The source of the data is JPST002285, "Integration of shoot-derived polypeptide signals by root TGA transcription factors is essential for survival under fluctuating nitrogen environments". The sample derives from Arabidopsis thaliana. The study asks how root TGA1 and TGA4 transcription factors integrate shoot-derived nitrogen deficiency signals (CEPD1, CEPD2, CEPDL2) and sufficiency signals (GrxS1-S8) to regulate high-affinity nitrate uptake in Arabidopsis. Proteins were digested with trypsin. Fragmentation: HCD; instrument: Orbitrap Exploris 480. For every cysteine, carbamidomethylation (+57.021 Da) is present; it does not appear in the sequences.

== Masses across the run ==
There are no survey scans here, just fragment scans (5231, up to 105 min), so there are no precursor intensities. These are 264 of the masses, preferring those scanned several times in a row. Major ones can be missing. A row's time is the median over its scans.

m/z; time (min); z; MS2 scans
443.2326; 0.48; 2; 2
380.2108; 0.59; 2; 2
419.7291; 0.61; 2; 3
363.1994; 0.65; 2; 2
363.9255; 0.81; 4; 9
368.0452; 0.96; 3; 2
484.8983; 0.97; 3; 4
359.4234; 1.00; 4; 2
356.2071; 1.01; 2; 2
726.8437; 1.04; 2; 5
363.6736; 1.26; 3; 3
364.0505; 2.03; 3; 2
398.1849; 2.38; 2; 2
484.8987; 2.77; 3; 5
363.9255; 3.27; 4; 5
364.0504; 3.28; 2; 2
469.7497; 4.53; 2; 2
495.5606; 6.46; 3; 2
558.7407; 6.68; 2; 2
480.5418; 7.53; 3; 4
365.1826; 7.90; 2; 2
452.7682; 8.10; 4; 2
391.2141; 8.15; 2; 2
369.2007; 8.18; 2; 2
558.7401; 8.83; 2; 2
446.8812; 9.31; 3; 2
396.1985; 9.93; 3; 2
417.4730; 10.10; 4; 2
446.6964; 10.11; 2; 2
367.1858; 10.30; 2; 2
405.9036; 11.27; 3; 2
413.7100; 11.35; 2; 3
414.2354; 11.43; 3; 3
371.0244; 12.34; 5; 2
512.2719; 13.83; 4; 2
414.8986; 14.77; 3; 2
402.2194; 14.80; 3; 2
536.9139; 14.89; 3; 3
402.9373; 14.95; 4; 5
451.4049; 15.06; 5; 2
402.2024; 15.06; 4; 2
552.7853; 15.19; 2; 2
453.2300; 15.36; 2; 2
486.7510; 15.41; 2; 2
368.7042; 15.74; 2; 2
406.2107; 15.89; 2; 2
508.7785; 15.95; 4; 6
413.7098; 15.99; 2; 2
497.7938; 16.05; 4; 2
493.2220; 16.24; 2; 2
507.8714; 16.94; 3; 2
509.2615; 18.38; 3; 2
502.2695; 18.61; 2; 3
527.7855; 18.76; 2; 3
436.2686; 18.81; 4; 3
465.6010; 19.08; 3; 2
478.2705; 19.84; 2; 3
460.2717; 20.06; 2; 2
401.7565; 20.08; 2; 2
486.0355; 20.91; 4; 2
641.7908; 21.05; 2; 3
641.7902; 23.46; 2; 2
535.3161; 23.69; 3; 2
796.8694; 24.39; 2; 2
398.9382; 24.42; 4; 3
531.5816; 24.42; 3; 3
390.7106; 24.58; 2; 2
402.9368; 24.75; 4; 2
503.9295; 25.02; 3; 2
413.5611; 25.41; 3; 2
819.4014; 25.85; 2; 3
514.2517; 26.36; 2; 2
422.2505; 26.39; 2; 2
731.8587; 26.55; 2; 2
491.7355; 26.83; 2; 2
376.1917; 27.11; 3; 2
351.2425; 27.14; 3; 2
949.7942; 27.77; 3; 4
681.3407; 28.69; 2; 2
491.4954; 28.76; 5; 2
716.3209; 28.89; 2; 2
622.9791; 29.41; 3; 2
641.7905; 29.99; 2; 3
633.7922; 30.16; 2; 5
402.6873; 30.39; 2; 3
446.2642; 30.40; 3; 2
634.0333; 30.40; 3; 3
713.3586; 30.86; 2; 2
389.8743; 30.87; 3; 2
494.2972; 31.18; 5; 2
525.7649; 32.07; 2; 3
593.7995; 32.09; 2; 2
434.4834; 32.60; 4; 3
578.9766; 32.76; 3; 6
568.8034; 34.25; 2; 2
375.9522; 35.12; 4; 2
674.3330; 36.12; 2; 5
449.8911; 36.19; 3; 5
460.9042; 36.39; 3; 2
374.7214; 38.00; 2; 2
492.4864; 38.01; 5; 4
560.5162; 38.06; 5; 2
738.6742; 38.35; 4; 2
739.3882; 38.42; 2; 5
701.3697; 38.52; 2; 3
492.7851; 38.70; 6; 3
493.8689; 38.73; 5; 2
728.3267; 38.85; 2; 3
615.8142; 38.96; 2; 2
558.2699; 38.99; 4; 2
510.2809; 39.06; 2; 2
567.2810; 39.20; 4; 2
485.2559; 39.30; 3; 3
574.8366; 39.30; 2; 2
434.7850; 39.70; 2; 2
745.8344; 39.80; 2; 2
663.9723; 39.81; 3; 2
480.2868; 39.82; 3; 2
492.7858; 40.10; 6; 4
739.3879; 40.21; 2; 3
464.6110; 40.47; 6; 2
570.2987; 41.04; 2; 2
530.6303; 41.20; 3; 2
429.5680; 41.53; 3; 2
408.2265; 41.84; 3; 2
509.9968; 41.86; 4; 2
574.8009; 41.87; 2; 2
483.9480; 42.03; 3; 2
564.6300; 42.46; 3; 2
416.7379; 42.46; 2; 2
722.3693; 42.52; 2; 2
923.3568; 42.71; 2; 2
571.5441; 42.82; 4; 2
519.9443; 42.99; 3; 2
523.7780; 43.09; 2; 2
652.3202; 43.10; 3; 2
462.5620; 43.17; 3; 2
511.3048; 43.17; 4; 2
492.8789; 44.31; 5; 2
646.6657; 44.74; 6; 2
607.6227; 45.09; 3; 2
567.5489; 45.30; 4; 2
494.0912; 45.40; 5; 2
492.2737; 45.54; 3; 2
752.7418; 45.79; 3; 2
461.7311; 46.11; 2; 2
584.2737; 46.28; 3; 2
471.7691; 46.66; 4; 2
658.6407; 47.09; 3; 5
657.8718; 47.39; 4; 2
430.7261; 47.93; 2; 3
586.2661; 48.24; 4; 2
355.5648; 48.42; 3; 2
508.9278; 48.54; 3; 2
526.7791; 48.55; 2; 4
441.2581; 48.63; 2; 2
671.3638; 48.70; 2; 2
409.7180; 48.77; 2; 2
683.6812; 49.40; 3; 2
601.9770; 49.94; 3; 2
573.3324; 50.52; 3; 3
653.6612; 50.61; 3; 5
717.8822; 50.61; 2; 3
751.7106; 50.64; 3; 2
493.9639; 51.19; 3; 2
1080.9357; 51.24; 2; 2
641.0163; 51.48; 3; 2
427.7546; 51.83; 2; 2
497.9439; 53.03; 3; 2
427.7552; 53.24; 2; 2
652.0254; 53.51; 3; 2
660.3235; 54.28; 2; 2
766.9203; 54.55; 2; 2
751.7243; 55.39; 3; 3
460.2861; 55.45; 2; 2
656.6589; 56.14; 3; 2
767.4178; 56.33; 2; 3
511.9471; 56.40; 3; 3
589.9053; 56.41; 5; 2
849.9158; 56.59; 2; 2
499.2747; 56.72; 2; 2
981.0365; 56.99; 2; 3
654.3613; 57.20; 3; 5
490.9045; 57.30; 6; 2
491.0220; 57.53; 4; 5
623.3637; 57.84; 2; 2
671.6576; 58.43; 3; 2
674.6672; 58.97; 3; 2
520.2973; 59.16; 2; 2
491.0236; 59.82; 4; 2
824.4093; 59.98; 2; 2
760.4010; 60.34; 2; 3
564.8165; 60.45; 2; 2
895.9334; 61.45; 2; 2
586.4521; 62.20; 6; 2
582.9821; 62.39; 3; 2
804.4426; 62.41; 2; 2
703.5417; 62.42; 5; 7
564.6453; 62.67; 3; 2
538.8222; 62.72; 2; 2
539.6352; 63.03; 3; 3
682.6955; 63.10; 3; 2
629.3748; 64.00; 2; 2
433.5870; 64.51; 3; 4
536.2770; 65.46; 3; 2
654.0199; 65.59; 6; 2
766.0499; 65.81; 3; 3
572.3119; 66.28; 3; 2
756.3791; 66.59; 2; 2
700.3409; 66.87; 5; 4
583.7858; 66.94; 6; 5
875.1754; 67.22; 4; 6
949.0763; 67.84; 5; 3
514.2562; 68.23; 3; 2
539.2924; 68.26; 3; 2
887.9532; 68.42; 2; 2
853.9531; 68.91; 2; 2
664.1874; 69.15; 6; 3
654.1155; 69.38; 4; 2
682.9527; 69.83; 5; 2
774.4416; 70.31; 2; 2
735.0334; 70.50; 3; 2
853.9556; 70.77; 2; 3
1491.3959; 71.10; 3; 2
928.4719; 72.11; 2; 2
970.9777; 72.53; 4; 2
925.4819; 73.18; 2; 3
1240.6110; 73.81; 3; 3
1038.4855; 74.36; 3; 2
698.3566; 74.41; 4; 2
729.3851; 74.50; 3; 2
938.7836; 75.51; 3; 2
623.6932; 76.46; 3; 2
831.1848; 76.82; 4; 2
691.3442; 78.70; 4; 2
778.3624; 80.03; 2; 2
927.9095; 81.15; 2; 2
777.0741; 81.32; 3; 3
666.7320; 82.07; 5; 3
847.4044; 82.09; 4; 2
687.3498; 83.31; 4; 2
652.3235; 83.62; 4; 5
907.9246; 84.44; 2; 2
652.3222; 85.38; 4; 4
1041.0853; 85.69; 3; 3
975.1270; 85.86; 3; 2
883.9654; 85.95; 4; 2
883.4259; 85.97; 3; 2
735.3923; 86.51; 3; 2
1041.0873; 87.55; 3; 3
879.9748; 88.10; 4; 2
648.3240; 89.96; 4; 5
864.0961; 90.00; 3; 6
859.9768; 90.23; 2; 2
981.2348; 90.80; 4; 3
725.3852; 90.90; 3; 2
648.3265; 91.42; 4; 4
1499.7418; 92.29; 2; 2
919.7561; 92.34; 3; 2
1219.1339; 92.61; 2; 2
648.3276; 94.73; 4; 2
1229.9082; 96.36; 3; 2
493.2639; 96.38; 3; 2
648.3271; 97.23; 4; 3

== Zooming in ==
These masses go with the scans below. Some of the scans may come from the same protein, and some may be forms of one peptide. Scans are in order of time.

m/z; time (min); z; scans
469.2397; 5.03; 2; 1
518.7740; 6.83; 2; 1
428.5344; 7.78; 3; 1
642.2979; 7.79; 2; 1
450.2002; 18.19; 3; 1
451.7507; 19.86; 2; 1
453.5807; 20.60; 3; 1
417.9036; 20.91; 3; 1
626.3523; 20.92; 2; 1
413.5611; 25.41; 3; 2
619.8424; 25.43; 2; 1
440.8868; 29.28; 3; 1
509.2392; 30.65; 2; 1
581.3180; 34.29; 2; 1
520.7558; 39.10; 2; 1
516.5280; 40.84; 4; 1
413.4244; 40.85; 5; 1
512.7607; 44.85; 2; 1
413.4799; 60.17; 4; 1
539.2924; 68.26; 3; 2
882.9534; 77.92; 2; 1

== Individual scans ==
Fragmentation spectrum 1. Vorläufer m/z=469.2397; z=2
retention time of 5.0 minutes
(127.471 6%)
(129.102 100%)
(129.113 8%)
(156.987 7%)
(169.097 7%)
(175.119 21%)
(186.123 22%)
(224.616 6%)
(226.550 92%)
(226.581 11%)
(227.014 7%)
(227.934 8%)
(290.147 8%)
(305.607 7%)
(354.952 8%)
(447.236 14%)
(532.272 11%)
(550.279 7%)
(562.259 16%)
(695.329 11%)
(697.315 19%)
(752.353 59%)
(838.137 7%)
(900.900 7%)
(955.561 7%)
Annotated peaks:
R immonium 129.113
b2-NH3 169.097
y1 175.119
b2 186.123
y2 290.147
y4 532.272
y5 695.329
y6 752.353
Top hit: GKGYLEDR
Match confidence: 0.99

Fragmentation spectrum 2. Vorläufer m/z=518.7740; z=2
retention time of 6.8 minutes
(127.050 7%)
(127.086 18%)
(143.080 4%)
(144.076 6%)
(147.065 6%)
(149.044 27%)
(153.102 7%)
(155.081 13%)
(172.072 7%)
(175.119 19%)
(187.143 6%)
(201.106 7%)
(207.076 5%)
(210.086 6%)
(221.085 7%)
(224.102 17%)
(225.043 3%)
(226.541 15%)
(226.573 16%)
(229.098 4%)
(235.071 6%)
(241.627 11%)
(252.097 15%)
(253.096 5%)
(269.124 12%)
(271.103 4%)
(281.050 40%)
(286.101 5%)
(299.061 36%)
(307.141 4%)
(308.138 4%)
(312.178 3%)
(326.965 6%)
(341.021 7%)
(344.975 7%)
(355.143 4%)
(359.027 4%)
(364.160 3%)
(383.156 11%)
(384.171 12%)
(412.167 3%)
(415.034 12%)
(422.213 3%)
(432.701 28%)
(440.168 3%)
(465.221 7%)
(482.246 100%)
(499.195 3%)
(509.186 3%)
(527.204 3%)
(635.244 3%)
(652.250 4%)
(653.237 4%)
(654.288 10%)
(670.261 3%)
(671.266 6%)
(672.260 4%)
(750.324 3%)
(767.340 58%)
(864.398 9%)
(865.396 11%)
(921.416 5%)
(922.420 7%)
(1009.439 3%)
Annotated peaks: none
Top hit: unknown

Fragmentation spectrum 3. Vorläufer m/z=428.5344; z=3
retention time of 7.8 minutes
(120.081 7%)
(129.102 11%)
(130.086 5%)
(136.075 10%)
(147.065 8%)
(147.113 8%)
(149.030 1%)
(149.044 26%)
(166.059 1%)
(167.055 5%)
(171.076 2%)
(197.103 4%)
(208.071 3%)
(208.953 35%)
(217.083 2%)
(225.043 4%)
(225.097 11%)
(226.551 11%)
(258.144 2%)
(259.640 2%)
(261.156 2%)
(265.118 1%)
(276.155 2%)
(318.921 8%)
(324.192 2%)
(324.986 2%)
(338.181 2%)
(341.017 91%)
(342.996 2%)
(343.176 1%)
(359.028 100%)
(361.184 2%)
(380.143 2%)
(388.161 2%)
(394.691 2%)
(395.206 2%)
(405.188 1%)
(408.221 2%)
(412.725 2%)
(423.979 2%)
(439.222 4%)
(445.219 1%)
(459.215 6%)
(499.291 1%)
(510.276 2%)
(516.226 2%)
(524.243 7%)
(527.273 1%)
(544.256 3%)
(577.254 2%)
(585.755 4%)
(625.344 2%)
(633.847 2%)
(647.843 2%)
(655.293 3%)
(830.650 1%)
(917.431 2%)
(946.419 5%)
Annotated peaks:
y1-H2O 129.102
y1-NH3 130.086
Y immonium 136.075
y1 147.113
y2-H2O 258.144
y2 276.155
b3 338.181
y3 439.222
y9++ 585.755
y5 655.293
y7 946.419
Top hit: LSHYQSEYEK
Match confidence: 0.90

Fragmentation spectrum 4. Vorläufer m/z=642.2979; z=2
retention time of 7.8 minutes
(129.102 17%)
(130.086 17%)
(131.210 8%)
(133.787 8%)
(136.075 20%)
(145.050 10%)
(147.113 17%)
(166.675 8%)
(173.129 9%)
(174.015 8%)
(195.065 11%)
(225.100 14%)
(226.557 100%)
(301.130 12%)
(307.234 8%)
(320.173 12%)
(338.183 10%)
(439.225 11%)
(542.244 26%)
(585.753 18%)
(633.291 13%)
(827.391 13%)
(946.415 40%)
Same neutral mass as scan 3, in a different charge state and at about the same time. Shared peaks include scan 3's b3, y1, y3, y7 and y9++.
Annotated peaks:
y1-H2O 129.102
y1-NH3 130.086
Y immonium 136.075
y1 147.113
a2 173.129
internal SH 225.100
internal HY 301.130
b3-H2O 320.173
b3 338.183
y3 439.225
y8++ 542.244
y9++ 585.753
precursor-H2O++ 633.291
y7 946.415
Top hit: LSHYQSEYEK
Match confidence: 0.99

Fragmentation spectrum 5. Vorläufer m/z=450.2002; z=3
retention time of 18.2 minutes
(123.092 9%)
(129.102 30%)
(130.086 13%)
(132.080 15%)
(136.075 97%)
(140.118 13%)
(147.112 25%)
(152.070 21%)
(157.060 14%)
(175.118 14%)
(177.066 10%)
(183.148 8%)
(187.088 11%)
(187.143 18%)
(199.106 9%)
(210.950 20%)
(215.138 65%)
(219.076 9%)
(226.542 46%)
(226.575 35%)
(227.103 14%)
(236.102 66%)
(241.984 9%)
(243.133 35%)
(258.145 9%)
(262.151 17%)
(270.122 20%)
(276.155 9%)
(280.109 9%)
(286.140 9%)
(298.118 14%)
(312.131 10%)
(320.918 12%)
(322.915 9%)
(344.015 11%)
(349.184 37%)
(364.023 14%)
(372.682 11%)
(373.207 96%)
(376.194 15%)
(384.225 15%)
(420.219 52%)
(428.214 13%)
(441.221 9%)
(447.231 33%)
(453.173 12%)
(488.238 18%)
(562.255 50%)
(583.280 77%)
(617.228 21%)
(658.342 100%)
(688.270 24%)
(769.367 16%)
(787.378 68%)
Annotated peaks:
y1-H2O 129.102
y1-NH3 130.086
y1 147.112
b2 258.145
y2 276.155
y3 373.207
y4 488.238
Top hit: KEEETEDDPEK
Match confidence: 0.60
Lower-ranked matches: other - 0.40

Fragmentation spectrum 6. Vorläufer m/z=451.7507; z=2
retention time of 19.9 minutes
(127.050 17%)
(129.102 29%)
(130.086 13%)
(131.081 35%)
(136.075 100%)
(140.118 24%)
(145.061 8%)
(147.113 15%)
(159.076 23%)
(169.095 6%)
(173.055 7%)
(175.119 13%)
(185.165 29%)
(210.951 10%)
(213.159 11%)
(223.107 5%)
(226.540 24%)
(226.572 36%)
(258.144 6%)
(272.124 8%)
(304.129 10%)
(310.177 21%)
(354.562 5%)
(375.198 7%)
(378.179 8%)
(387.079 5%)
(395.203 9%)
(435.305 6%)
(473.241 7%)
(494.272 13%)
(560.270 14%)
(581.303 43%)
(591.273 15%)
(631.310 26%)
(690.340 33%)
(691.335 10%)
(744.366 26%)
Annotated peaks:
y1 175.119
a2 185.165
b2 213.159
y3 375.198
y5 591.273
y6 690.340
Top hit: VLVTDEAR
Match confidence: 0.60
Lower-ranked matches: other - 0.40

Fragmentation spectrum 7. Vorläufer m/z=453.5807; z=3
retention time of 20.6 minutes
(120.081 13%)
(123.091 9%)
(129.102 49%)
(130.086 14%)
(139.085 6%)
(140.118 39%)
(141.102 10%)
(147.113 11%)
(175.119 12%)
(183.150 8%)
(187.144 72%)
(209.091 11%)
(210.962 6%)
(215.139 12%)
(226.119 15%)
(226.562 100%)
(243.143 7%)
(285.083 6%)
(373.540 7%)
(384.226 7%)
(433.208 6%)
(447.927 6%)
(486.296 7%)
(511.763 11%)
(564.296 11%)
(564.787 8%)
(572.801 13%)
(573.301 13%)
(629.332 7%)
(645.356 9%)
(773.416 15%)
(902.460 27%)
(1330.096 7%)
Annotated peaks:
y1 175.119
a2 187.144
b2 215.139
y9++ 572.801
y9++ iso1 573.301
y5 645.356
y6 773.416
y7 902.460
Top hit: TLNKEQEEVLR
Match confidence: 0.99

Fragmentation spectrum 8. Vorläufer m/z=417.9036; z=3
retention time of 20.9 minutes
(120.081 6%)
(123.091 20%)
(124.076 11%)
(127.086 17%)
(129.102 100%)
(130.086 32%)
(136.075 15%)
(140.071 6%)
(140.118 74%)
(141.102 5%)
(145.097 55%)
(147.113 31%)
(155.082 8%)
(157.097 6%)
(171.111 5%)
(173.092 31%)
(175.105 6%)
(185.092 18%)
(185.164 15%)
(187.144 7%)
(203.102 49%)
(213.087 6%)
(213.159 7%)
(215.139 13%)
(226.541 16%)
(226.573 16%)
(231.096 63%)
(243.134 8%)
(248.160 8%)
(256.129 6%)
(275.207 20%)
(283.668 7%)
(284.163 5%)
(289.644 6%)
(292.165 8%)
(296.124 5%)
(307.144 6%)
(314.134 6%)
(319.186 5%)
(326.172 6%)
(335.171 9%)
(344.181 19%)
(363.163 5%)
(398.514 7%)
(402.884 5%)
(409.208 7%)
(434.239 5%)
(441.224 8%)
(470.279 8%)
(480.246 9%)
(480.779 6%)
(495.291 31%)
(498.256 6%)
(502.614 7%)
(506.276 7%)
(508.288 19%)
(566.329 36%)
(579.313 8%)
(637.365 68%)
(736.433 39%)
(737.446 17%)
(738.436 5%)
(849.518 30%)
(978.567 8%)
Annotated peaks:
y1-H2O 129.102
y1-NH3 130.086
Y immonium 136.075
a2 145.097
y1 147.113
b2-H2O 155.082
b2 173.092
b3-H2O 256.129
y2 275.207
y5++ 283.668
y6++ 319.186
internal TEL-H2O 326.172
internal TEL 344.181
internal AAGY 363.163
y9-H2O++ 480.779
y4 495.291
b5-H2O 498.256
y5 566.329
y6 637.365
y7 736.433
y8 849.518
y9 978.567
Top hit: ATTELVAAGYKK
Match confidence: 0.99

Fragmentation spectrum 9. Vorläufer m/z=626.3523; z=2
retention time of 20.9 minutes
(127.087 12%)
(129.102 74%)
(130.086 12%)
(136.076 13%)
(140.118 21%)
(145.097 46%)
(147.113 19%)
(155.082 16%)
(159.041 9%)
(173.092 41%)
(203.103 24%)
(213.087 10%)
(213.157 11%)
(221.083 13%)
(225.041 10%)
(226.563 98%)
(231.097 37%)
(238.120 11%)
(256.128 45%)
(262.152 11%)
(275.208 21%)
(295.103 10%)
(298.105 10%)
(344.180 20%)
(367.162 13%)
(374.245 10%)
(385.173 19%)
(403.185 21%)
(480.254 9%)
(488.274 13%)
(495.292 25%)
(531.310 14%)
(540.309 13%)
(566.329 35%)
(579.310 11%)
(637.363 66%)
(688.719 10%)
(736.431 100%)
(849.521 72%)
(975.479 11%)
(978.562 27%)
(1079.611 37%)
Same neutral mass as scan 8, at another charge and at about the same time. The peaks in common include that scan's y1, y2, y4, y5, y6, y7, y8 and y9.
Annotated peaks:
y1-H2O 129.102
y1-NH3 130.086
Y immonium 136.076
a2 145.097
y1 147.113
b2-H2O 155.082
b2 173.092
internal TT 203.103
internal TE-H2O 213.087
internal TE 231.097
b3-H2O 256.128
y2 275.208
internal TEL 344.180
b4-H2O 385.173
b4 403.185
y4 495.292
y10++ 540.309
y5 566.329
y6 637.363
y7 736.431
y8 849.521
y9 978.562
y10 1079.611
Top hit: ATTELVAAGYKK
Match confidence: 0.99

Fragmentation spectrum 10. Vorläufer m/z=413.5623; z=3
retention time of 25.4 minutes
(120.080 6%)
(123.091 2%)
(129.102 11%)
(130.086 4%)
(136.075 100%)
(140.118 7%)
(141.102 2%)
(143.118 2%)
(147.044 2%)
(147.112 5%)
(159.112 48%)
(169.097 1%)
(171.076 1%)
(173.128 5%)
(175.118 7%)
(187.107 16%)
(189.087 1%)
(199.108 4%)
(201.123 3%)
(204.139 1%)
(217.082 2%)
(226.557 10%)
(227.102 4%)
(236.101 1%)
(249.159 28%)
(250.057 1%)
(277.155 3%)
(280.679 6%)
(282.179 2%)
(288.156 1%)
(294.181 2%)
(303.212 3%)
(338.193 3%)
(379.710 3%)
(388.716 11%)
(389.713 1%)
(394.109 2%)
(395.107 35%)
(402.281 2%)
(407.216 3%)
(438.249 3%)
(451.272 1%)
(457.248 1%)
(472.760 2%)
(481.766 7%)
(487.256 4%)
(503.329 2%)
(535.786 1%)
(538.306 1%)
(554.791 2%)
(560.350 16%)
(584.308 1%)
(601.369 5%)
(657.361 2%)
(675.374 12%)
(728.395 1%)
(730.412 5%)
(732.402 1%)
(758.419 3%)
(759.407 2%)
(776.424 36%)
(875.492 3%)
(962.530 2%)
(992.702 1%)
Annotated peaks:
Y immonium 136.075
internal SV-CO 159.112
internal SV-H2O 169.097
internal LS-CO 173.128
y1 175.118
internal SV 187.107
internal TD-CO 189.087
internal LS 201.123
internal TD 217.082
a2 249.159
b2 277.155
y5++ 280.679
internal SVT 288.156
y2 303.212
y6++ 338.193
y7-H2O++ 379.710
y7++ 388.716
y3 402.281
y8++ 438.249
y9-H2O++ 472.760
y9++ 481.766
y4 503.329
y10++ 538.306
y5 560.350
y6-H2O 657.361
y6 675.374
y7-H2O 758.419
y7 776.424
y8 875.492
y9 962.530
Top hit: YLSVTDGTVKR
Match confidence: 0.99

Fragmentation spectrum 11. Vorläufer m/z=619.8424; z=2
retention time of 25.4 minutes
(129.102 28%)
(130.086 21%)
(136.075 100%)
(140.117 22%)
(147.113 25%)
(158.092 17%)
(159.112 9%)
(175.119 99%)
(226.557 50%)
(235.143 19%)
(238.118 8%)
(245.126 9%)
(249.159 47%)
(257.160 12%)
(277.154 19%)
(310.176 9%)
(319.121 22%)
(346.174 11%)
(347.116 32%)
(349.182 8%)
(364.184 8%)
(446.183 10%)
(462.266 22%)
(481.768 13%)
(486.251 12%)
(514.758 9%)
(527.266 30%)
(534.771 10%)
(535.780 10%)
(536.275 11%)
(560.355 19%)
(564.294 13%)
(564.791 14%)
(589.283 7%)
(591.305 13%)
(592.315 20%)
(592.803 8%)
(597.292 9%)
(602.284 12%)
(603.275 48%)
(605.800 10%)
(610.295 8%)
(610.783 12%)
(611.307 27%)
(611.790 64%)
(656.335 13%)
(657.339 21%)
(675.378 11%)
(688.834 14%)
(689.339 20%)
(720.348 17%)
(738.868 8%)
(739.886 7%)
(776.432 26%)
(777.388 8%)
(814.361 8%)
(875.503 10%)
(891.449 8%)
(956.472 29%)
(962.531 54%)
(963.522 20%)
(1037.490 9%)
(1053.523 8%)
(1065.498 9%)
The same neutral mass as scan 10, in a different charge state and at about the same time. The peaks in common include that scan's b2, y1, y5, y6, y7, y8, y9 and y9++.
Annotated peaks:
Y immonium 136.075
y1-NH3 158.092
y1 175.119
a2 249.159
b2 277.154
b3-H2O 346.174
b3 364.184
y9++ 481.768
y5 560.355
b5 564.294
y6 675.378
y7 776.432
y8 875.503
y9 962.531
Top hit: YLSVTDGTVKR
Match confidence: 0.99

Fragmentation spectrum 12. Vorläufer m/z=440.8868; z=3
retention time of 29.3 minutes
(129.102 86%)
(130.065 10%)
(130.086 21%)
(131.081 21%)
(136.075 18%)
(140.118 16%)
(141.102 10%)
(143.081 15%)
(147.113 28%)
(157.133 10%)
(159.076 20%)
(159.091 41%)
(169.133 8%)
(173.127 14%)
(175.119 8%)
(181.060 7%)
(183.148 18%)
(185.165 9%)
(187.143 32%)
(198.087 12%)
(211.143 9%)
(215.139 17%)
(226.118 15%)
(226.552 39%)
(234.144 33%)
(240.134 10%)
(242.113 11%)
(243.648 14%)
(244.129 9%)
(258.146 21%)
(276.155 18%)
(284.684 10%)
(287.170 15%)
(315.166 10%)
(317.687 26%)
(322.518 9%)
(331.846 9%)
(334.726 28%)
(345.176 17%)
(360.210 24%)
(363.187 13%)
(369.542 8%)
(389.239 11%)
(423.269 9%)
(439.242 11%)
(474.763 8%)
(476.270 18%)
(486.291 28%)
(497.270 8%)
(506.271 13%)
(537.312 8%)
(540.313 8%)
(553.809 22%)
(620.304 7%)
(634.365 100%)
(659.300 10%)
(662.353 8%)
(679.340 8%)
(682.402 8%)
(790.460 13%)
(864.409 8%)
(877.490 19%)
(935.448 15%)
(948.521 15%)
Annotated peaks:
y1-H2O 129.102
y1-NH3 130.086
b2 143.081
y1 147.113
W immonium 159.091
y2 234.144
internal KAS 287.170
internal ADK 315.166
y3-H2O 345.176
y3 363.187
y4 476.270
b7 659.300
y5 662.353
y7 864.409
y8 935.448
Top hit: AADKASDWLESK
Match confidence: 0.99

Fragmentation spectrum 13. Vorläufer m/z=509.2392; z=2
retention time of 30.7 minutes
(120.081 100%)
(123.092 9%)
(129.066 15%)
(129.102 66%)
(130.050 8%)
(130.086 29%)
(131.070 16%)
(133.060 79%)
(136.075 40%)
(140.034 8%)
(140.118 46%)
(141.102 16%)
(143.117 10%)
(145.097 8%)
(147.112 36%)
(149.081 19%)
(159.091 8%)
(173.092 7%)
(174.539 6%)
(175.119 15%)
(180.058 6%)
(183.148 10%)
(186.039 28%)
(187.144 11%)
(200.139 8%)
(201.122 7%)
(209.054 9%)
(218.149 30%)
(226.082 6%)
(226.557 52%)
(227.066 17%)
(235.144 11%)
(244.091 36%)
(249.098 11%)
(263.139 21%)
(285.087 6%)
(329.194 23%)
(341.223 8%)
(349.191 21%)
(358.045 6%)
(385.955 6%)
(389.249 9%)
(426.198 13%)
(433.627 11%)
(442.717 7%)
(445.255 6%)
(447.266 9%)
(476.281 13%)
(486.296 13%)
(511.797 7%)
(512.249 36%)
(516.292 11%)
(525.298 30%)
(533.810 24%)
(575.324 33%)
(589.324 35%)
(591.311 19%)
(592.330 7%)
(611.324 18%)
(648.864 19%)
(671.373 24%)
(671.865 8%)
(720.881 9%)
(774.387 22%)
Annotated peaks:
y1-H2O 129.102
y1-NH3 130.086
Y immonium 136.075
y1 147.112
y2-H2O 200.139
y2-NH3 201.122
y2 218.149
b2-H2O 226.082
b2-NH3 227.066
b2 244.091
y3 349.191
internal YVY 426.198
y4 512.249
y5 611.324
y6 774.387
Top hit: DQYVYMAK
Match confidence: 0.99

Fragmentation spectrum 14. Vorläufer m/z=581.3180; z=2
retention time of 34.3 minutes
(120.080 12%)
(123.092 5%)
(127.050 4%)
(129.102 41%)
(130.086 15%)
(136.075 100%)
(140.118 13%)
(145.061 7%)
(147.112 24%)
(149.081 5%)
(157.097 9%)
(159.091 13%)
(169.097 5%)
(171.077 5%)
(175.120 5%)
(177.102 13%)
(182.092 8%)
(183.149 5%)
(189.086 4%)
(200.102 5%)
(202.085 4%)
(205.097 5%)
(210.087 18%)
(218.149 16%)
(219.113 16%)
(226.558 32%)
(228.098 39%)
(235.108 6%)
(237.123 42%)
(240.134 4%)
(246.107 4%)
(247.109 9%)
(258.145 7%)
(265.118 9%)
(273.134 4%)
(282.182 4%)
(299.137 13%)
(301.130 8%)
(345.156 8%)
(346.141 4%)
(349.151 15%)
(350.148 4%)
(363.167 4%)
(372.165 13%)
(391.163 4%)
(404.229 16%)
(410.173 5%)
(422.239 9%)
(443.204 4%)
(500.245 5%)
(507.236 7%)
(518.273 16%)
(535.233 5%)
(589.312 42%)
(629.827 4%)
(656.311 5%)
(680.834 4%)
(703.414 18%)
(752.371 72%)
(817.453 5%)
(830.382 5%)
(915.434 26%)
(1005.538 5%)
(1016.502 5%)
Annotated peaks:
F immonium 120.080
a2 129.102
y1-NH3 130.086
y1 147.112
b2 157.097
b3-H2O 240.134
b3 258.145
y3-H2O 404.229
y3 422.239
y6 703.414
y7 817.453
y9 1005.538
Top hit: GVTSNPAIFQK
Match confidence: 0.99

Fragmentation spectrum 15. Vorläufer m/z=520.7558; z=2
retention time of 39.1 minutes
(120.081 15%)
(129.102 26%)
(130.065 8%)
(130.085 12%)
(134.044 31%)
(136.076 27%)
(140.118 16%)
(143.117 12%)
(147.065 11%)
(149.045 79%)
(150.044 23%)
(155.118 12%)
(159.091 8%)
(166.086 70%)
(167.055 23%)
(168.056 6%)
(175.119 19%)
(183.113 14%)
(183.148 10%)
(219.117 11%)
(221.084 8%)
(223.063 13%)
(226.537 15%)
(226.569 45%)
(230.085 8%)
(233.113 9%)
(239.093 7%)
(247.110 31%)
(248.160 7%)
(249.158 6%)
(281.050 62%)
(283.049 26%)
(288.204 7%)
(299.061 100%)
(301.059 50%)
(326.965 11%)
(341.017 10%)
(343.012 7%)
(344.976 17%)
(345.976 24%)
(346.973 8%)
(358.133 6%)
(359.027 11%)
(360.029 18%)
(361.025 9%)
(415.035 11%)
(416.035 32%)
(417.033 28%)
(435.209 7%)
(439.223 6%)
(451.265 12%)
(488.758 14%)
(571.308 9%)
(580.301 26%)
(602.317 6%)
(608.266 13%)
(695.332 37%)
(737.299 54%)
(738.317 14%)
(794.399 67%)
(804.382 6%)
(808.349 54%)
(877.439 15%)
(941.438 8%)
Annotated peaks:
Y immonium 136.076
y1 175.119
b2-CH4SO 183.113
a2 219.117
b2 247.110
y2 288.204
y3 451.265
precursor-CH4SO++ 488.758
y4 580.301
y5 695.332
y6 794.399
y7-CH4SO 877.439
y7 941.438
Top hit: VM[Oxidation]VDEYLR
Match confidence: 0.99

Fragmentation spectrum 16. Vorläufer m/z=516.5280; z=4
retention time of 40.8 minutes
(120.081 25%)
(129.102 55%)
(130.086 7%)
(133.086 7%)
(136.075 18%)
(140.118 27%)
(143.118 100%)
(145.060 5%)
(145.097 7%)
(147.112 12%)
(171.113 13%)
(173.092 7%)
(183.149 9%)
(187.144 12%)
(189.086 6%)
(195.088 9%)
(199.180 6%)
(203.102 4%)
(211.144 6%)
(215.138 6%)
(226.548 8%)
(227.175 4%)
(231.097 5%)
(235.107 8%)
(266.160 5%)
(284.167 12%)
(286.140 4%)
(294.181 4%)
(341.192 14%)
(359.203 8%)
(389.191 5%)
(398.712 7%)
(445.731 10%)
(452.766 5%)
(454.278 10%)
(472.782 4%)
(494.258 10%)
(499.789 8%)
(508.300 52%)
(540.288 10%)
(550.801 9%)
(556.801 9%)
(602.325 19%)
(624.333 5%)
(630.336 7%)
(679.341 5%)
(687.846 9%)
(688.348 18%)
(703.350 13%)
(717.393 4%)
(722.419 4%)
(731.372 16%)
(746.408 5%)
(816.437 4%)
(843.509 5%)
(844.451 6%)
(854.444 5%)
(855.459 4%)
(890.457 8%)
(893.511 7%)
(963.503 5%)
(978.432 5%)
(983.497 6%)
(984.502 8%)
Annotated peaks:
F immonium 120.081
y1-H2O 129.102
y1-NH3 130.086
Y immonium 136.075
b2 145.060
y1 147.112
y2-H2O 266.160
y3 341.192
b9++ 389.191
b10++ 445.731
b11++ 494.258
y5 540.288
b12++ 550.801
b13++ 624.333
y6 703.350
y7 816.437
b10 890.457
y8 963.503
Top hit: GSGGGRPHALPIFLYAQGHK
Match confidence: 0.99

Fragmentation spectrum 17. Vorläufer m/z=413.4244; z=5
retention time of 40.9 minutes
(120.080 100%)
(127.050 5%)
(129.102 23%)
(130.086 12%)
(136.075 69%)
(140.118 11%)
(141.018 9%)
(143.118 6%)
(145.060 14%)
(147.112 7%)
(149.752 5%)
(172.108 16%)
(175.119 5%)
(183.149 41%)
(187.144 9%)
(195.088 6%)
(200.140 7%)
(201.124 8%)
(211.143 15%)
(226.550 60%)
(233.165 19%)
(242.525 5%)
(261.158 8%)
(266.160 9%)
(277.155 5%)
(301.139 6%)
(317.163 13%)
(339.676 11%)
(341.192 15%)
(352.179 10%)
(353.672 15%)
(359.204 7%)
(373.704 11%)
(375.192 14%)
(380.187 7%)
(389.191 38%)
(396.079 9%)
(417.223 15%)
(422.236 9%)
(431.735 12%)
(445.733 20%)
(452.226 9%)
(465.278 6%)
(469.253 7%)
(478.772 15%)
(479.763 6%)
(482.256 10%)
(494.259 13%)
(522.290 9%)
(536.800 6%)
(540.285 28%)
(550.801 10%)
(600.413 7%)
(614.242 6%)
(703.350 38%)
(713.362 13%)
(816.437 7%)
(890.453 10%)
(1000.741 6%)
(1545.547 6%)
Same neutral mass as scan 16, in a different charge state and at about the same time. Shared peaks include scan 16's b10++, b11++, b12++, y1, y3, y5, y6 and y7.
Annotated peaks:
F immonium 120.080
b2-H2O 127.050
y1-H2O 129.102
y1-NH3 130.086
Y immonium 136.075
b2 145.060
y1 147.112
internal LP-CO 183.149
internal GH 195.088
internal LP 211.143
internal IF-CO 233.165
internal IF 261.158
y2-H2O 266.160
internal LY 277.155
y3 341.192
y6++ 352.179
b8++ 353.672
b9-H2O++ 380.187
b9++ 389.191
b10++ 445.733
y4-NH3 452.226
y4 469.253
y8++ 482.256
b11++ 494.259
y5 540.285
b12++ 550.801
y6 703.350
y7 816.437
b10 890.453
Top hit: GSGGGRPHALPIFLYAQGHK
Match confidence: 0.99

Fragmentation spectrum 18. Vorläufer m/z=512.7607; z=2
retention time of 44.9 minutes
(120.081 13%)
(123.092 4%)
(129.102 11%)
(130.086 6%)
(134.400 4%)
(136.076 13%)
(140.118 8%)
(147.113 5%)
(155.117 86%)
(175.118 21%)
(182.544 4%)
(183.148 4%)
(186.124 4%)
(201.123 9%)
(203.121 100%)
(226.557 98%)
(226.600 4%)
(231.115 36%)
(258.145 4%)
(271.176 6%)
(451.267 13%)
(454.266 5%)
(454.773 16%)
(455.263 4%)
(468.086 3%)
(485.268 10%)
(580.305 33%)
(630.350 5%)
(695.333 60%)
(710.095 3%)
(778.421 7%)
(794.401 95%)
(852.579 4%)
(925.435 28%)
Relative to scan 15, this peptide measures about 15.99 Da lighter. Recurring here: scan 15's y1, y3, y4, y5 and y6. Moved by the same mass: that scan's b2 to 231.115, y7 to 925.435.
Annotated peaks:
Y immonium 136.076
y1 175.118
a2 203.121
b2 231.115
y2-NH3 271.176
y3 451.267
y4 580.305
y5 695.333
y6 794.401
y7 925.435
Top hit: VMVDEYLR
Match confidence: 0.99

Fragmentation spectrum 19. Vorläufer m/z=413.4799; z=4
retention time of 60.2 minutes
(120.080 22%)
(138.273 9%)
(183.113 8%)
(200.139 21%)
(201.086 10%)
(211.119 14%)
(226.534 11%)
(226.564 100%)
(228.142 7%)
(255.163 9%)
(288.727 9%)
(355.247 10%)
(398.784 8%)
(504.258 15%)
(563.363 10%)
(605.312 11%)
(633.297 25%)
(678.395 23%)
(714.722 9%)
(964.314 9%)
Annotated peaks:
F immonium 120.080
b2-NH3 211.119
b2 228.142
b4 504.258
y4 563.363
b5 633.297
y5 678.395
Top hit: ARFEELNIDLFRK
Match confidence: 0.90

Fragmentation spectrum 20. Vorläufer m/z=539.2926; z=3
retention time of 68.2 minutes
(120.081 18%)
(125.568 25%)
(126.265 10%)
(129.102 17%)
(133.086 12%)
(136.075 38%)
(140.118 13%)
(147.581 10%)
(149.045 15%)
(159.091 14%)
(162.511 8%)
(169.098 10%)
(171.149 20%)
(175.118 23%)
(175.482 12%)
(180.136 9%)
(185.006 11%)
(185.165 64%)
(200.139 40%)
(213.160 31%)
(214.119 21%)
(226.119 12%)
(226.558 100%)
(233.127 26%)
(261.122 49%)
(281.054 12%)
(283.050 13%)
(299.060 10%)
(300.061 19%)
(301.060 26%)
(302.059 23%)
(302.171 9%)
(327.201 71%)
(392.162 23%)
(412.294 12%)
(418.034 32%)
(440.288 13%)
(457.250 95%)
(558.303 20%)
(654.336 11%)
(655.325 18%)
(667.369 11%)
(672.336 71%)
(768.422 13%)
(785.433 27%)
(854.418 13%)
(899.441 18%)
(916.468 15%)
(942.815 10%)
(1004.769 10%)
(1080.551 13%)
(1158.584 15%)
Annotated peaks:
Y immonium 136.075
y1 175.118
a2 185.165
b2 213.160
internal VN 214.119
internal PQ 226.119
internal PY-CO 233.127
internal PY 261.122
b3 327.201
internal PYM 392.162
a4 412.294
b4 440.288
y4 457.250
y5 558.303
y6-H2O 654.336
y6-NH3 655.325
y6 672.336
y7 785.433
y8-NH3 899.441
y8 916.468
y10-H2O 1158.584
Top hit: IVNIPYMLNTPQGR
Match confidence: 0.99

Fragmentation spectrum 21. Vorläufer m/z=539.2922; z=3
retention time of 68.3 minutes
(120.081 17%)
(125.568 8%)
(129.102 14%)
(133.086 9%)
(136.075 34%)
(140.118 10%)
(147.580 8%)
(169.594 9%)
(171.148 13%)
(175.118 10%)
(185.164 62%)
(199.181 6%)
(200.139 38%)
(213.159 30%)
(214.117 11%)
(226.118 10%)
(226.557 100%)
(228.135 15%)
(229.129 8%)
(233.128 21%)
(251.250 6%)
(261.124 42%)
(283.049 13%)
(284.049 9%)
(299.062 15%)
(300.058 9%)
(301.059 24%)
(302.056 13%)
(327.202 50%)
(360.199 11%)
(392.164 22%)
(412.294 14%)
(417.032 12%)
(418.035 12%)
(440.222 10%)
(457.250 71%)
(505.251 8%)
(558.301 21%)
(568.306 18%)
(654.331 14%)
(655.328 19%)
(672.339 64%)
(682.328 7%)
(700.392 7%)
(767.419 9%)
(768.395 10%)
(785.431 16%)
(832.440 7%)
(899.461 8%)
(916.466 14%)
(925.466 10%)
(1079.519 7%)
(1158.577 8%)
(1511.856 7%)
The same precursor as scan 20 and at about the same time. The peaks in common include scan 20's b2, b3, y1, y4, y5, y6, y7 and y8.
Annotated peaks:
Y immonium 136.075
y1 175.118
a2 185.164
internal NI-CO 200.139
b2 213.159
internal VN 214.117
internal PQ 226.118
internal NI 228.135
y4++ 229.129
internal PY-CO 233.128
internal PY 261.124
b3 327.202
y3 360.199
internal PYM 392.164
y4-NH3 440.222
y4 457.250
y5 558.301
y6-H2O 654.331
y6 672.339
y7-H2O 767.419
y7-NH3 768.395
y7 785.431
y8 916.466
y9 1079.519
y10-H2O 1158.577
Top hit: IVNIPYMLNTPQGR
Match confidence: 0.99

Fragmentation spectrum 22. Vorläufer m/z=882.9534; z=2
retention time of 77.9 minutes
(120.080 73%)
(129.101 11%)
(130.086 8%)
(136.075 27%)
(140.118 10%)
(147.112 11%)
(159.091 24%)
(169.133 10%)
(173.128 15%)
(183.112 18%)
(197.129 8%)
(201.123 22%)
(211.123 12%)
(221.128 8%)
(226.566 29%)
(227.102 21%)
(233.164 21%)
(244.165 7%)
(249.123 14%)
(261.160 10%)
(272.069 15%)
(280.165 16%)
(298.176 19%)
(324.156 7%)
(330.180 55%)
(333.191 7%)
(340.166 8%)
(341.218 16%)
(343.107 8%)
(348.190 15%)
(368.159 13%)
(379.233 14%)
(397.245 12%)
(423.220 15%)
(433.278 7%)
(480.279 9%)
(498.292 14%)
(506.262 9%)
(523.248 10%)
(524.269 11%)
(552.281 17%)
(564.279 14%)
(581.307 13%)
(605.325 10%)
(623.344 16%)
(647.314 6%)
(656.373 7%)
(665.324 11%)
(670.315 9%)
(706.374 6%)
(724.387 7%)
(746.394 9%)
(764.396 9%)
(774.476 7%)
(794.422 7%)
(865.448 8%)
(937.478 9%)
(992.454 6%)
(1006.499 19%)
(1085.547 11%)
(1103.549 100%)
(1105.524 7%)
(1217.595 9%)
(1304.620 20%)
Annotated peaks:
F immonium 120.080
y1-H2O 129.101
y1-NH3 130.086
y1 147.112
W immonium 159.091
a2 173.128
b2-H2O 183.112
b2 201.123
internal TF-CO 221.128
internal FI-CO 233.164
internal TF 249.123
internal FI 261.160
b3-H2O 330.180
y2 333.191
b3 348.190
internal PPDNV 523.248
y9++ 552.281
y4-NH3 564.279
y4 581.307
internal PPDNVF 670.315
y6 794.422
y8 1006.499
y9 1103.549
y10 1217.595
y11 1304.620
Top hit: VTFISNPPDNVFTWK
Match confidence: 0.99

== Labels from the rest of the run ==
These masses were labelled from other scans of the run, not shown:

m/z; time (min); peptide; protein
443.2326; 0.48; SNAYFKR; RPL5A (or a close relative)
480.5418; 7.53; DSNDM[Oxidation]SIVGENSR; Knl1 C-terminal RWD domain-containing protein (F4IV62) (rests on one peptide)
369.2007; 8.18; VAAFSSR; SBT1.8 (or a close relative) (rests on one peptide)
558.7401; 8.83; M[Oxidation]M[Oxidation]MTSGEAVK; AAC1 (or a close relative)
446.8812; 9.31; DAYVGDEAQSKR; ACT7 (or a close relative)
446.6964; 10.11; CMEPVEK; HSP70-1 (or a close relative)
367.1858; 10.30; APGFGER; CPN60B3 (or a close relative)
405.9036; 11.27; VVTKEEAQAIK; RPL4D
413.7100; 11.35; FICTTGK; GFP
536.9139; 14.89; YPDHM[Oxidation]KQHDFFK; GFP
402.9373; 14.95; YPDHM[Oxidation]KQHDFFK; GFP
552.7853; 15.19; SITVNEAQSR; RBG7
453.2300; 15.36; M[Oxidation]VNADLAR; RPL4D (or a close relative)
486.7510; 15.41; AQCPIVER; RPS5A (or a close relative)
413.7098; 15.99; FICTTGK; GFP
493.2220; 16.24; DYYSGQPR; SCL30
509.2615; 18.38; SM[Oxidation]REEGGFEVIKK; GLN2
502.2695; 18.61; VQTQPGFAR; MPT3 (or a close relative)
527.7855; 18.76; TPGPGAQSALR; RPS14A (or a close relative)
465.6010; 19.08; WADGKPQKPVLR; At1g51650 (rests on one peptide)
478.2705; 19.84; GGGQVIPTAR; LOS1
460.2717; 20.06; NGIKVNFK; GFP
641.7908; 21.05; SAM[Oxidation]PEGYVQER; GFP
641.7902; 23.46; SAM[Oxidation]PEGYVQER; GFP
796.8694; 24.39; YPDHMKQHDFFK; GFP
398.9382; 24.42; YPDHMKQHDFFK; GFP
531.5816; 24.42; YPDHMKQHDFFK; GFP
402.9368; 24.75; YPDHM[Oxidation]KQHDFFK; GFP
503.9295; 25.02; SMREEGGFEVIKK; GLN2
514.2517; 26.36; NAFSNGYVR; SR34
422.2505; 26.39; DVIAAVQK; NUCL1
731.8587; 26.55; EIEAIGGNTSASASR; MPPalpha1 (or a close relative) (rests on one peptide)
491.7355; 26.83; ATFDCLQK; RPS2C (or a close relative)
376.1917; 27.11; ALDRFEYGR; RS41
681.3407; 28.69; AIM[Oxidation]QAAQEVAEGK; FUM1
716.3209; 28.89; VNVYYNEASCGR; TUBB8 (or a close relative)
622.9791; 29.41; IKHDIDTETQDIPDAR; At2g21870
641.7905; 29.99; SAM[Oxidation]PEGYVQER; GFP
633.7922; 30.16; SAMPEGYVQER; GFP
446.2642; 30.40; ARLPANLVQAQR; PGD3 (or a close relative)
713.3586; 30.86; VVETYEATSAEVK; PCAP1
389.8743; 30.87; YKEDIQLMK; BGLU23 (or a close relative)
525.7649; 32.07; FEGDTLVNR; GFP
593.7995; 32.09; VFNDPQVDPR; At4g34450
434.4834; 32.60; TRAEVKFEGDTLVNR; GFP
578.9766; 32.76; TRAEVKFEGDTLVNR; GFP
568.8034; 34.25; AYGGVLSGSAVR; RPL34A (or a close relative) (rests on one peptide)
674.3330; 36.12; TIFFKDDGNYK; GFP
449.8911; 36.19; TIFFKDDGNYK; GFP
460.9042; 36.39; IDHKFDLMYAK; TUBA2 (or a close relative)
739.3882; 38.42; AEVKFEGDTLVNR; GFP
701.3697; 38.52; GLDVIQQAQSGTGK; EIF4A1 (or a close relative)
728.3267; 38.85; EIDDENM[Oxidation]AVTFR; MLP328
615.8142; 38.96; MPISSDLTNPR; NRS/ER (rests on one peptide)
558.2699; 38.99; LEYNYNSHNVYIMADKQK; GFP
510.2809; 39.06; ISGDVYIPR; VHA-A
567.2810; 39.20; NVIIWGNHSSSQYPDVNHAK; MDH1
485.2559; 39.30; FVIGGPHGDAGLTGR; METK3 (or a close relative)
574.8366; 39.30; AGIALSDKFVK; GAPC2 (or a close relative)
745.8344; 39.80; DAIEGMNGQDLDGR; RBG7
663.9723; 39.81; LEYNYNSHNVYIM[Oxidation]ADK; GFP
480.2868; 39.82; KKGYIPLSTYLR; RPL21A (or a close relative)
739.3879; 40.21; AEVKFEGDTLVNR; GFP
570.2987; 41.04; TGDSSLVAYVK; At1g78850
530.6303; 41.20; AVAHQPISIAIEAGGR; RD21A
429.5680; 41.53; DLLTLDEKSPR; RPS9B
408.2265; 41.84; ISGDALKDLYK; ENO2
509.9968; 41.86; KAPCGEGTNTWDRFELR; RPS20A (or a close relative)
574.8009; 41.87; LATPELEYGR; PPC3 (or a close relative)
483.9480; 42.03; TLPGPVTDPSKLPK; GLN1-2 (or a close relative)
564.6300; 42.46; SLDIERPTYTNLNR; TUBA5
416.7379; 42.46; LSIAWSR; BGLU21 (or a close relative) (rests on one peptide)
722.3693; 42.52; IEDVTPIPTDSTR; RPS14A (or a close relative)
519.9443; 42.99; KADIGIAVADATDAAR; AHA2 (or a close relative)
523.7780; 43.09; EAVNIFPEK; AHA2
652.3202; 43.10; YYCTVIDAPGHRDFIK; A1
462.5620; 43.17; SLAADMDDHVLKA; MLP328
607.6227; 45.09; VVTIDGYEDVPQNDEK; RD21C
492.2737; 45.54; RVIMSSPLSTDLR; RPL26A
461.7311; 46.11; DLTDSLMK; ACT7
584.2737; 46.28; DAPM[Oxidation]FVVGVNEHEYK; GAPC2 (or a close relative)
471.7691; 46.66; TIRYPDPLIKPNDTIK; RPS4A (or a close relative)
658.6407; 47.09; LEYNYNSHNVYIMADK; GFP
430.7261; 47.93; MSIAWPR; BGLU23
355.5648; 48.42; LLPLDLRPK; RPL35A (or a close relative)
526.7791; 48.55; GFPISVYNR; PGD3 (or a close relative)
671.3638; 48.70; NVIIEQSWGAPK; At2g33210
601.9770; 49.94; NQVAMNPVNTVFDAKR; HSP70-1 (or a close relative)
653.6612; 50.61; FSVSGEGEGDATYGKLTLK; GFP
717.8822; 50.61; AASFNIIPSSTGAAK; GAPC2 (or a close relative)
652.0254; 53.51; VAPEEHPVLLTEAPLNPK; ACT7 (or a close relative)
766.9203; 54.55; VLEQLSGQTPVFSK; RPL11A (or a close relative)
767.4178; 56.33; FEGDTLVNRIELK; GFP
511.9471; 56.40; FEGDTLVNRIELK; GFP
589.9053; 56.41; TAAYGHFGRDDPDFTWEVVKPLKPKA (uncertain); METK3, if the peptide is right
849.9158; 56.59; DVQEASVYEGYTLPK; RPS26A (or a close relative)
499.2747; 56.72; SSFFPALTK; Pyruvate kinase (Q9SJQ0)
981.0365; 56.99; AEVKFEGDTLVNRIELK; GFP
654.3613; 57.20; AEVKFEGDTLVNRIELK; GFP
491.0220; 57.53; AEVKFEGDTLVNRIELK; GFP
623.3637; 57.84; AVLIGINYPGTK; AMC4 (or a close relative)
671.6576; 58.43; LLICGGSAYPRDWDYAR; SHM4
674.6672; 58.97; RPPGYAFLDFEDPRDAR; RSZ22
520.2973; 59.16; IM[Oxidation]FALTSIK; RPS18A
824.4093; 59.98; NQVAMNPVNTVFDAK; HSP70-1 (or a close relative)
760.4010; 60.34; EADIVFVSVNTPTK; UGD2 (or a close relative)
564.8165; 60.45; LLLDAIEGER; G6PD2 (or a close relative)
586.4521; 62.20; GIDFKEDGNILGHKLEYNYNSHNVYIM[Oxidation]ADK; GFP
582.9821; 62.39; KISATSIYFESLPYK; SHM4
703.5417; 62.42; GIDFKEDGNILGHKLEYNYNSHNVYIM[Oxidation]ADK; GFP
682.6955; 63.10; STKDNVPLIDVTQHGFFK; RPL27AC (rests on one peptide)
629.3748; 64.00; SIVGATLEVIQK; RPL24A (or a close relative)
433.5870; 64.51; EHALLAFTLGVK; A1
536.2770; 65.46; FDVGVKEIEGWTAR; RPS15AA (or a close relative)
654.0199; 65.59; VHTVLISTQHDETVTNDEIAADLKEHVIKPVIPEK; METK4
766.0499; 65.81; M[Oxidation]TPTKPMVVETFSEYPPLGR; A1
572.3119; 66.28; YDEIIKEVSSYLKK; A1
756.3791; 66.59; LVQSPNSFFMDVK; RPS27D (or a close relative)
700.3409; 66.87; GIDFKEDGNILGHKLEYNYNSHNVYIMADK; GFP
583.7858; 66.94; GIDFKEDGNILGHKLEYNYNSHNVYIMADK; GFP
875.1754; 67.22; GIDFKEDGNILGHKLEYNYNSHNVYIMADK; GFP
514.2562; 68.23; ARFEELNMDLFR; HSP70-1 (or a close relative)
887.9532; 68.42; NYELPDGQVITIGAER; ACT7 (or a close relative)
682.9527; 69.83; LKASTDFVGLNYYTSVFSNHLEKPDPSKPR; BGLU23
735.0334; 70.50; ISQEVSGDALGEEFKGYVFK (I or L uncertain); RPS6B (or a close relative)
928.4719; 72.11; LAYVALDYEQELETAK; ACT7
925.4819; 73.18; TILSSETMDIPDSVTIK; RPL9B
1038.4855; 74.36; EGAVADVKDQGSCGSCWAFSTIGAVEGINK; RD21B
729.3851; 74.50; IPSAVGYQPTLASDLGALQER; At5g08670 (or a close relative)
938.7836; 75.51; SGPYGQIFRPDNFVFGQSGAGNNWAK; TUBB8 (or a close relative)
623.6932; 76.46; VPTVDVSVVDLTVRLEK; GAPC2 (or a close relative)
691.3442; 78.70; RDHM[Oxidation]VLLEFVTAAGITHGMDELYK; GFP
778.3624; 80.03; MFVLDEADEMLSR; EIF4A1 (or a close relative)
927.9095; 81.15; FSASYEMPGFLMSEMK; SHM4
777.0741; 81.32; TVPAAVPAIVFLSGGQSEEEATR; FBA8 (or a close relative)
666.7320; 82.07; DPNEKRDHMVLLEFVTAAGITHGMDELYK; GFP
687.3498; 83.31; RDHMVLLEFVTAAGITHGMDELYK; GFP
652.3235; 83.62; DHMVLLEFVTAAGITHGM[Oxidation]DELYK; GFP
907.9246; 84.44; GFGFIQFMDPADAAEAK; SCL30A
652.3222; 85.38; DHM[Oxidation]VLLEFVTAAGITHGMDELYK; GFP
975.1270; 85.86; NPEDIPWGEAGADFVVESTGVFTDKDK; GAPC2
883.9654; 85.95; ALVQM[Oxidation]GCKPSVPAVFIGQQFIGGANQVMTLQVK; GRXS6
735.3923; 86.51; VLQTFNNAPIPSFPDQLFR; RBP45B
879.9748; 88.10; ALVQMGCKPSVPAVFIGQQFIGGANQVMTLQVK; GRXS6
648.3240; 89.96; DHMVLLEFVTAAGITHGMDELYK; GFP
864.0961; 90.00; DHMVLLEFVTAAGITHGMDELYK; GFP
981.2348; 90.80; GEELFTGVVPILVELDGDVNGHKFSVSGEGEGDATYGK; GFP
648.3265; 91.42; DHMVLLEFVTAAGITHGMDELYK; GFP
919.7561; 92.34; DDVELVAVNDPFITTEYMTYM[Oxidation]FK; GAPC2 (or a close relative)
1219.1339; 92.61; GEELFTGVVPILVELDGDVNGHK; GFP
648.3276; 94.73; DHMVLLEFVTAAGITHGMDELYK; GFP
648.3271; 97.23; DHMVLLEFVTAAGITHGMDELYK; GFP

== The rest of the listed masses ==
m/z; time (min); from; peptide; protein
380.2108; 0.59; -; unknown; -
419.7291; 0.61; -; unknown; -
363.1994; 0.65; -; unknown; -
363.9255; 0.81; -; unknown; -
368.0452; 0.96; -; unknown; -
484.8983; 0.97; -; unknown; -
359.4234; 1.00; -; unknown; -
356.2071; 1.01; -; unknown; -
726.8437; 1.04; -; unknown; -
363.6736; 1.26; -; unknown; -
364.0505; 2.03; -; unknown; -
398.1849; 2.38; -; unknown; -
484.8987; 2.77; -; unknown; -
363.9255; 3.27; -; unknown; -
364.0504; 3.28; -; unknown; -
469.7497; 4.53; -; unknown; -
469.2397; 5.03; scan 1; GKGYLEDR; GLN2
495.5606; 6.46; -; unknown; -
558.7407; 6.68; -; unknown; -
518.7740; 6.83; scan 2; unknown; -
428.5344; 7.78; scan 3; LSHYQSEYEK; GPI mannosyltransferase I (A0A7G2FE76)
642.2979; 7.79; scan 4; LSHYQSEYEK; GPI mannosyltransferase I (A0A7G2FE76)
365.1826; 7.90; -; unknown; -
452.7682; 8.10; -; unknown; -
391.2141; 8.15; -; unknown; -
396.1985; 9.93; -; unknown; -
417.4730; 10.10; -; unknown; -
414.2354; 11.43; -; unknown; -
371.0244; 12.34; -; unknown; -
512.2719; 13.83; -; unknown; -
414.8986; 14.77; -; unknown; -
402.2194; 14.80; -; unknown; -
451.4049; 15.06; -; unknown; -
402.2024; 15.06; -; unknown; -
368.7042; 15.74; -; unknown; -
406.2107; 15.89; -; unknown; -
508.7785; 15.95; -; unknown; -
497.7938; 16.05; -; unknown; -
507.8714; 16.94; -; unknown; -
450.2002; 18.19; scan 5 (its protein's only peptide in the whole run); KEEETEDDPEK (uncertain); hypothetical protein (A0A654FBL9), if the peptide is right (rests on one peptide)
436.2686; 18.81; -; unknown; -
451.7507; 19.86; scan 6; VLVTDEAR (uncertain); At3g52300, if the peptide is right
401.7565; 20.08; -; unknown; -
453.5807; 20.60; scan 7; TLNKEQEEVLR; hypothetical protein (A0A178W3A8)
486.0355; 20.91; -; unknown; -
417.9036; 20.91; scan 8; ATTELVAAGYKK; STR18
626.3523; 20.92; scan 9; ATTELVAAGYKK; STR18
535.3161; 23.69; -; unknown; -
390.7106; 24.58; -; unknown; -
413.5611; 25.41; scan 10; YLSVTDGTVKR; MATH domain-containing protein (A0A5S9Y8H6)
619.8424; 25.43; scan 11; YLSVTDGTVKR; MATH domain-containing protein (A0A5S9Y8H6)
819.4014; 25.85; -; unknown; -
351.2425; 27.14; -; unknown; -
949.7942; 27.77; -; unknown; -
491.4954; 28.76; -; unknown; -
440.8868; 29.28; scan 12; AADKASDWLESK; GPI mannosyltransferase I (A0A7G2FE76)
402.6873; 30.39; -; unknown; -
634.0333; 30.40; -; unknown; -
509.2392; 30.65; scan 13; DQYVYMAK; GRF6 (or a close relative)
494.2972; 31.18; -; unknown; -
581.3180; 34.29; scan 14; GVTSNPAIFQK; Transaldolase (A0A654G0W2)
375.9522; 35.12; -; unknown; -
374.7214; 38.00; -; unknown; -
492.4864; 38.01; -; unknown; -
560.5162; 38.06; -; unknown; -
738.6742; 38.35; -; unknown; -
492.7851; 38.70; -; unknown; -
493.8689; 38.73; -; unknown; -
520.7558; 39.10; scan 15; VM[Oxidation]VDEYLR; GPI mannosyltransferase I (A0A7G2FE76)
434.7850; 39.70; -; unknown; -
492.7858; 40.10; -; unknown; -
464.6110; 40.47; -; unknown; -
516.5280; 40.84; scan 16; GSGGGRPHALPIFLYAQGHK; MATH domain-containing protein (A0A5S9Y8H6)
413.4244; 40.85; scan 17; GSGGGRPHALPIFLYAQGHK; MATH domain-containing protein (A0A5S9Y8H6)
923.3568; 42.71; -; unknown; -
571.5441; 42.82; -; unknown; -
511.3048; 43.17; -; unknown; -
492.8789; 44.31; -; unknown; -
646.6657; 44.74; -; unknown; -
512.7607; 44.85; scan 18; VMVDEYLR; GPI mannosyltransferase I (A0A7G2FE76)
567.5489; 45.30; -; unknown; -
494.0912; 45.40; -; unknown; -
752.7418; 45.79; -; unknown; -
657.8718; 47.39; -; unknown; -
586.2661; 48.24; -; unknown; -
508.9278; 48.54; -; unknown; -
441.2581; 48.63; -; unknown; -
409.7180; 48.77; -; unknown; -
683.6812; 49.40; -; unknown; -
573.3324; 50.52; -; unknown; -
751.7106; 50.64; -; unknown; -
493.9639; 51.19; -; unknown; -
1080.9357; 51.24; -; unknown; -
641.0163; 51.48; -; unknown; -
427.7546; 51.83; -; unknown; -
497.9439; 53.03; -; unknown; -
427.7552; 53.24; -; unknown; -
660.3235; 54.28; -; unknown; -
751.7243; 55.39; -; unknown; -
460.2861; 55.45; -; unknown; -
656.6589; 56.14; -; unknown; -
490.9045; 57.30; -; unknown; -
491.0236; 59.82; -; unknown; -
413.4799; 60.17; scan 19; ARFEELNIDLFRK; HSP70-3
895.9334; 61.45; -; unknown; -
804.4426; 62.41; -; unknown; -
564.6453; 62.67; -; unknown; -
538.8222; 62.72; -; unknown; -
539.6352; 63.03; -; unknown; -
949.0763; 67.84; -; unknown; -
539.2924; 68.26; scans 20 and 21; IVNIPYMLNTPQGR; STR18
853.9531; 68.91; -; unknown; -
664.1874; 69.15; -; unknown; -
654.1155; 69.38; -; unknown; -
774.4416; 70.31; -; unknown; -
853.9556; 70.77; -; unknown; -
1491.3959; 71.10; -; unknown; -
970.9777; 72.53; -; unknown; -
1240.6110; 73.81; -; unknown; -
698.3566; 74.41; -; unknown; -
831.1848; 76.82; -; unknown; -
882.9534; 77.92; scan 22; VTFISNPPDNVFTWK; MATH domain-containing protein (A0A5S9Y8H6) (or a close relative)
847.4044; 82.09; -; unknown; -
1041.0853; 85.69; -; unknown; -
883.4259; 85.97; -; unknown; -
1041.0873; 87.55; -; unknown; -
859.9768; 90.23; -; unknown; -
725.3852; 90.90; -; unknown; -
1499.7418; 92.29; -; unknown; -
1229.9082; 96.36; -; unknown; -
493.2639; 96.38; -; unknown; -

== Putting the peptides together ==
- Scans 3, 4, 12, 15 and 18: 3 peptides of GPI mannosyltransferase I (AT9943_LOCUS19758, A0A7G2FE76). These scans cover residues 121-130, 179-190 and 253-260 of its 751 residues.
- Scans 8, 9, 20 and 21: 2 peptides of Thiosulfate sulfurtransferase 18 (STR18, Q9FKW8). These scans cover residues 51-64 and 97-108 of its 136 residues.
- Scans 10, 11, 16, 17 and 22: 3 peptides of MATH domain-containing protein (C24_LOCUS23253, A0A5S9Y8H6). These scans cover residues 144-154, 204-218 and 250-269 of its 351 residues. 1 of the peptides could also come from a close relative.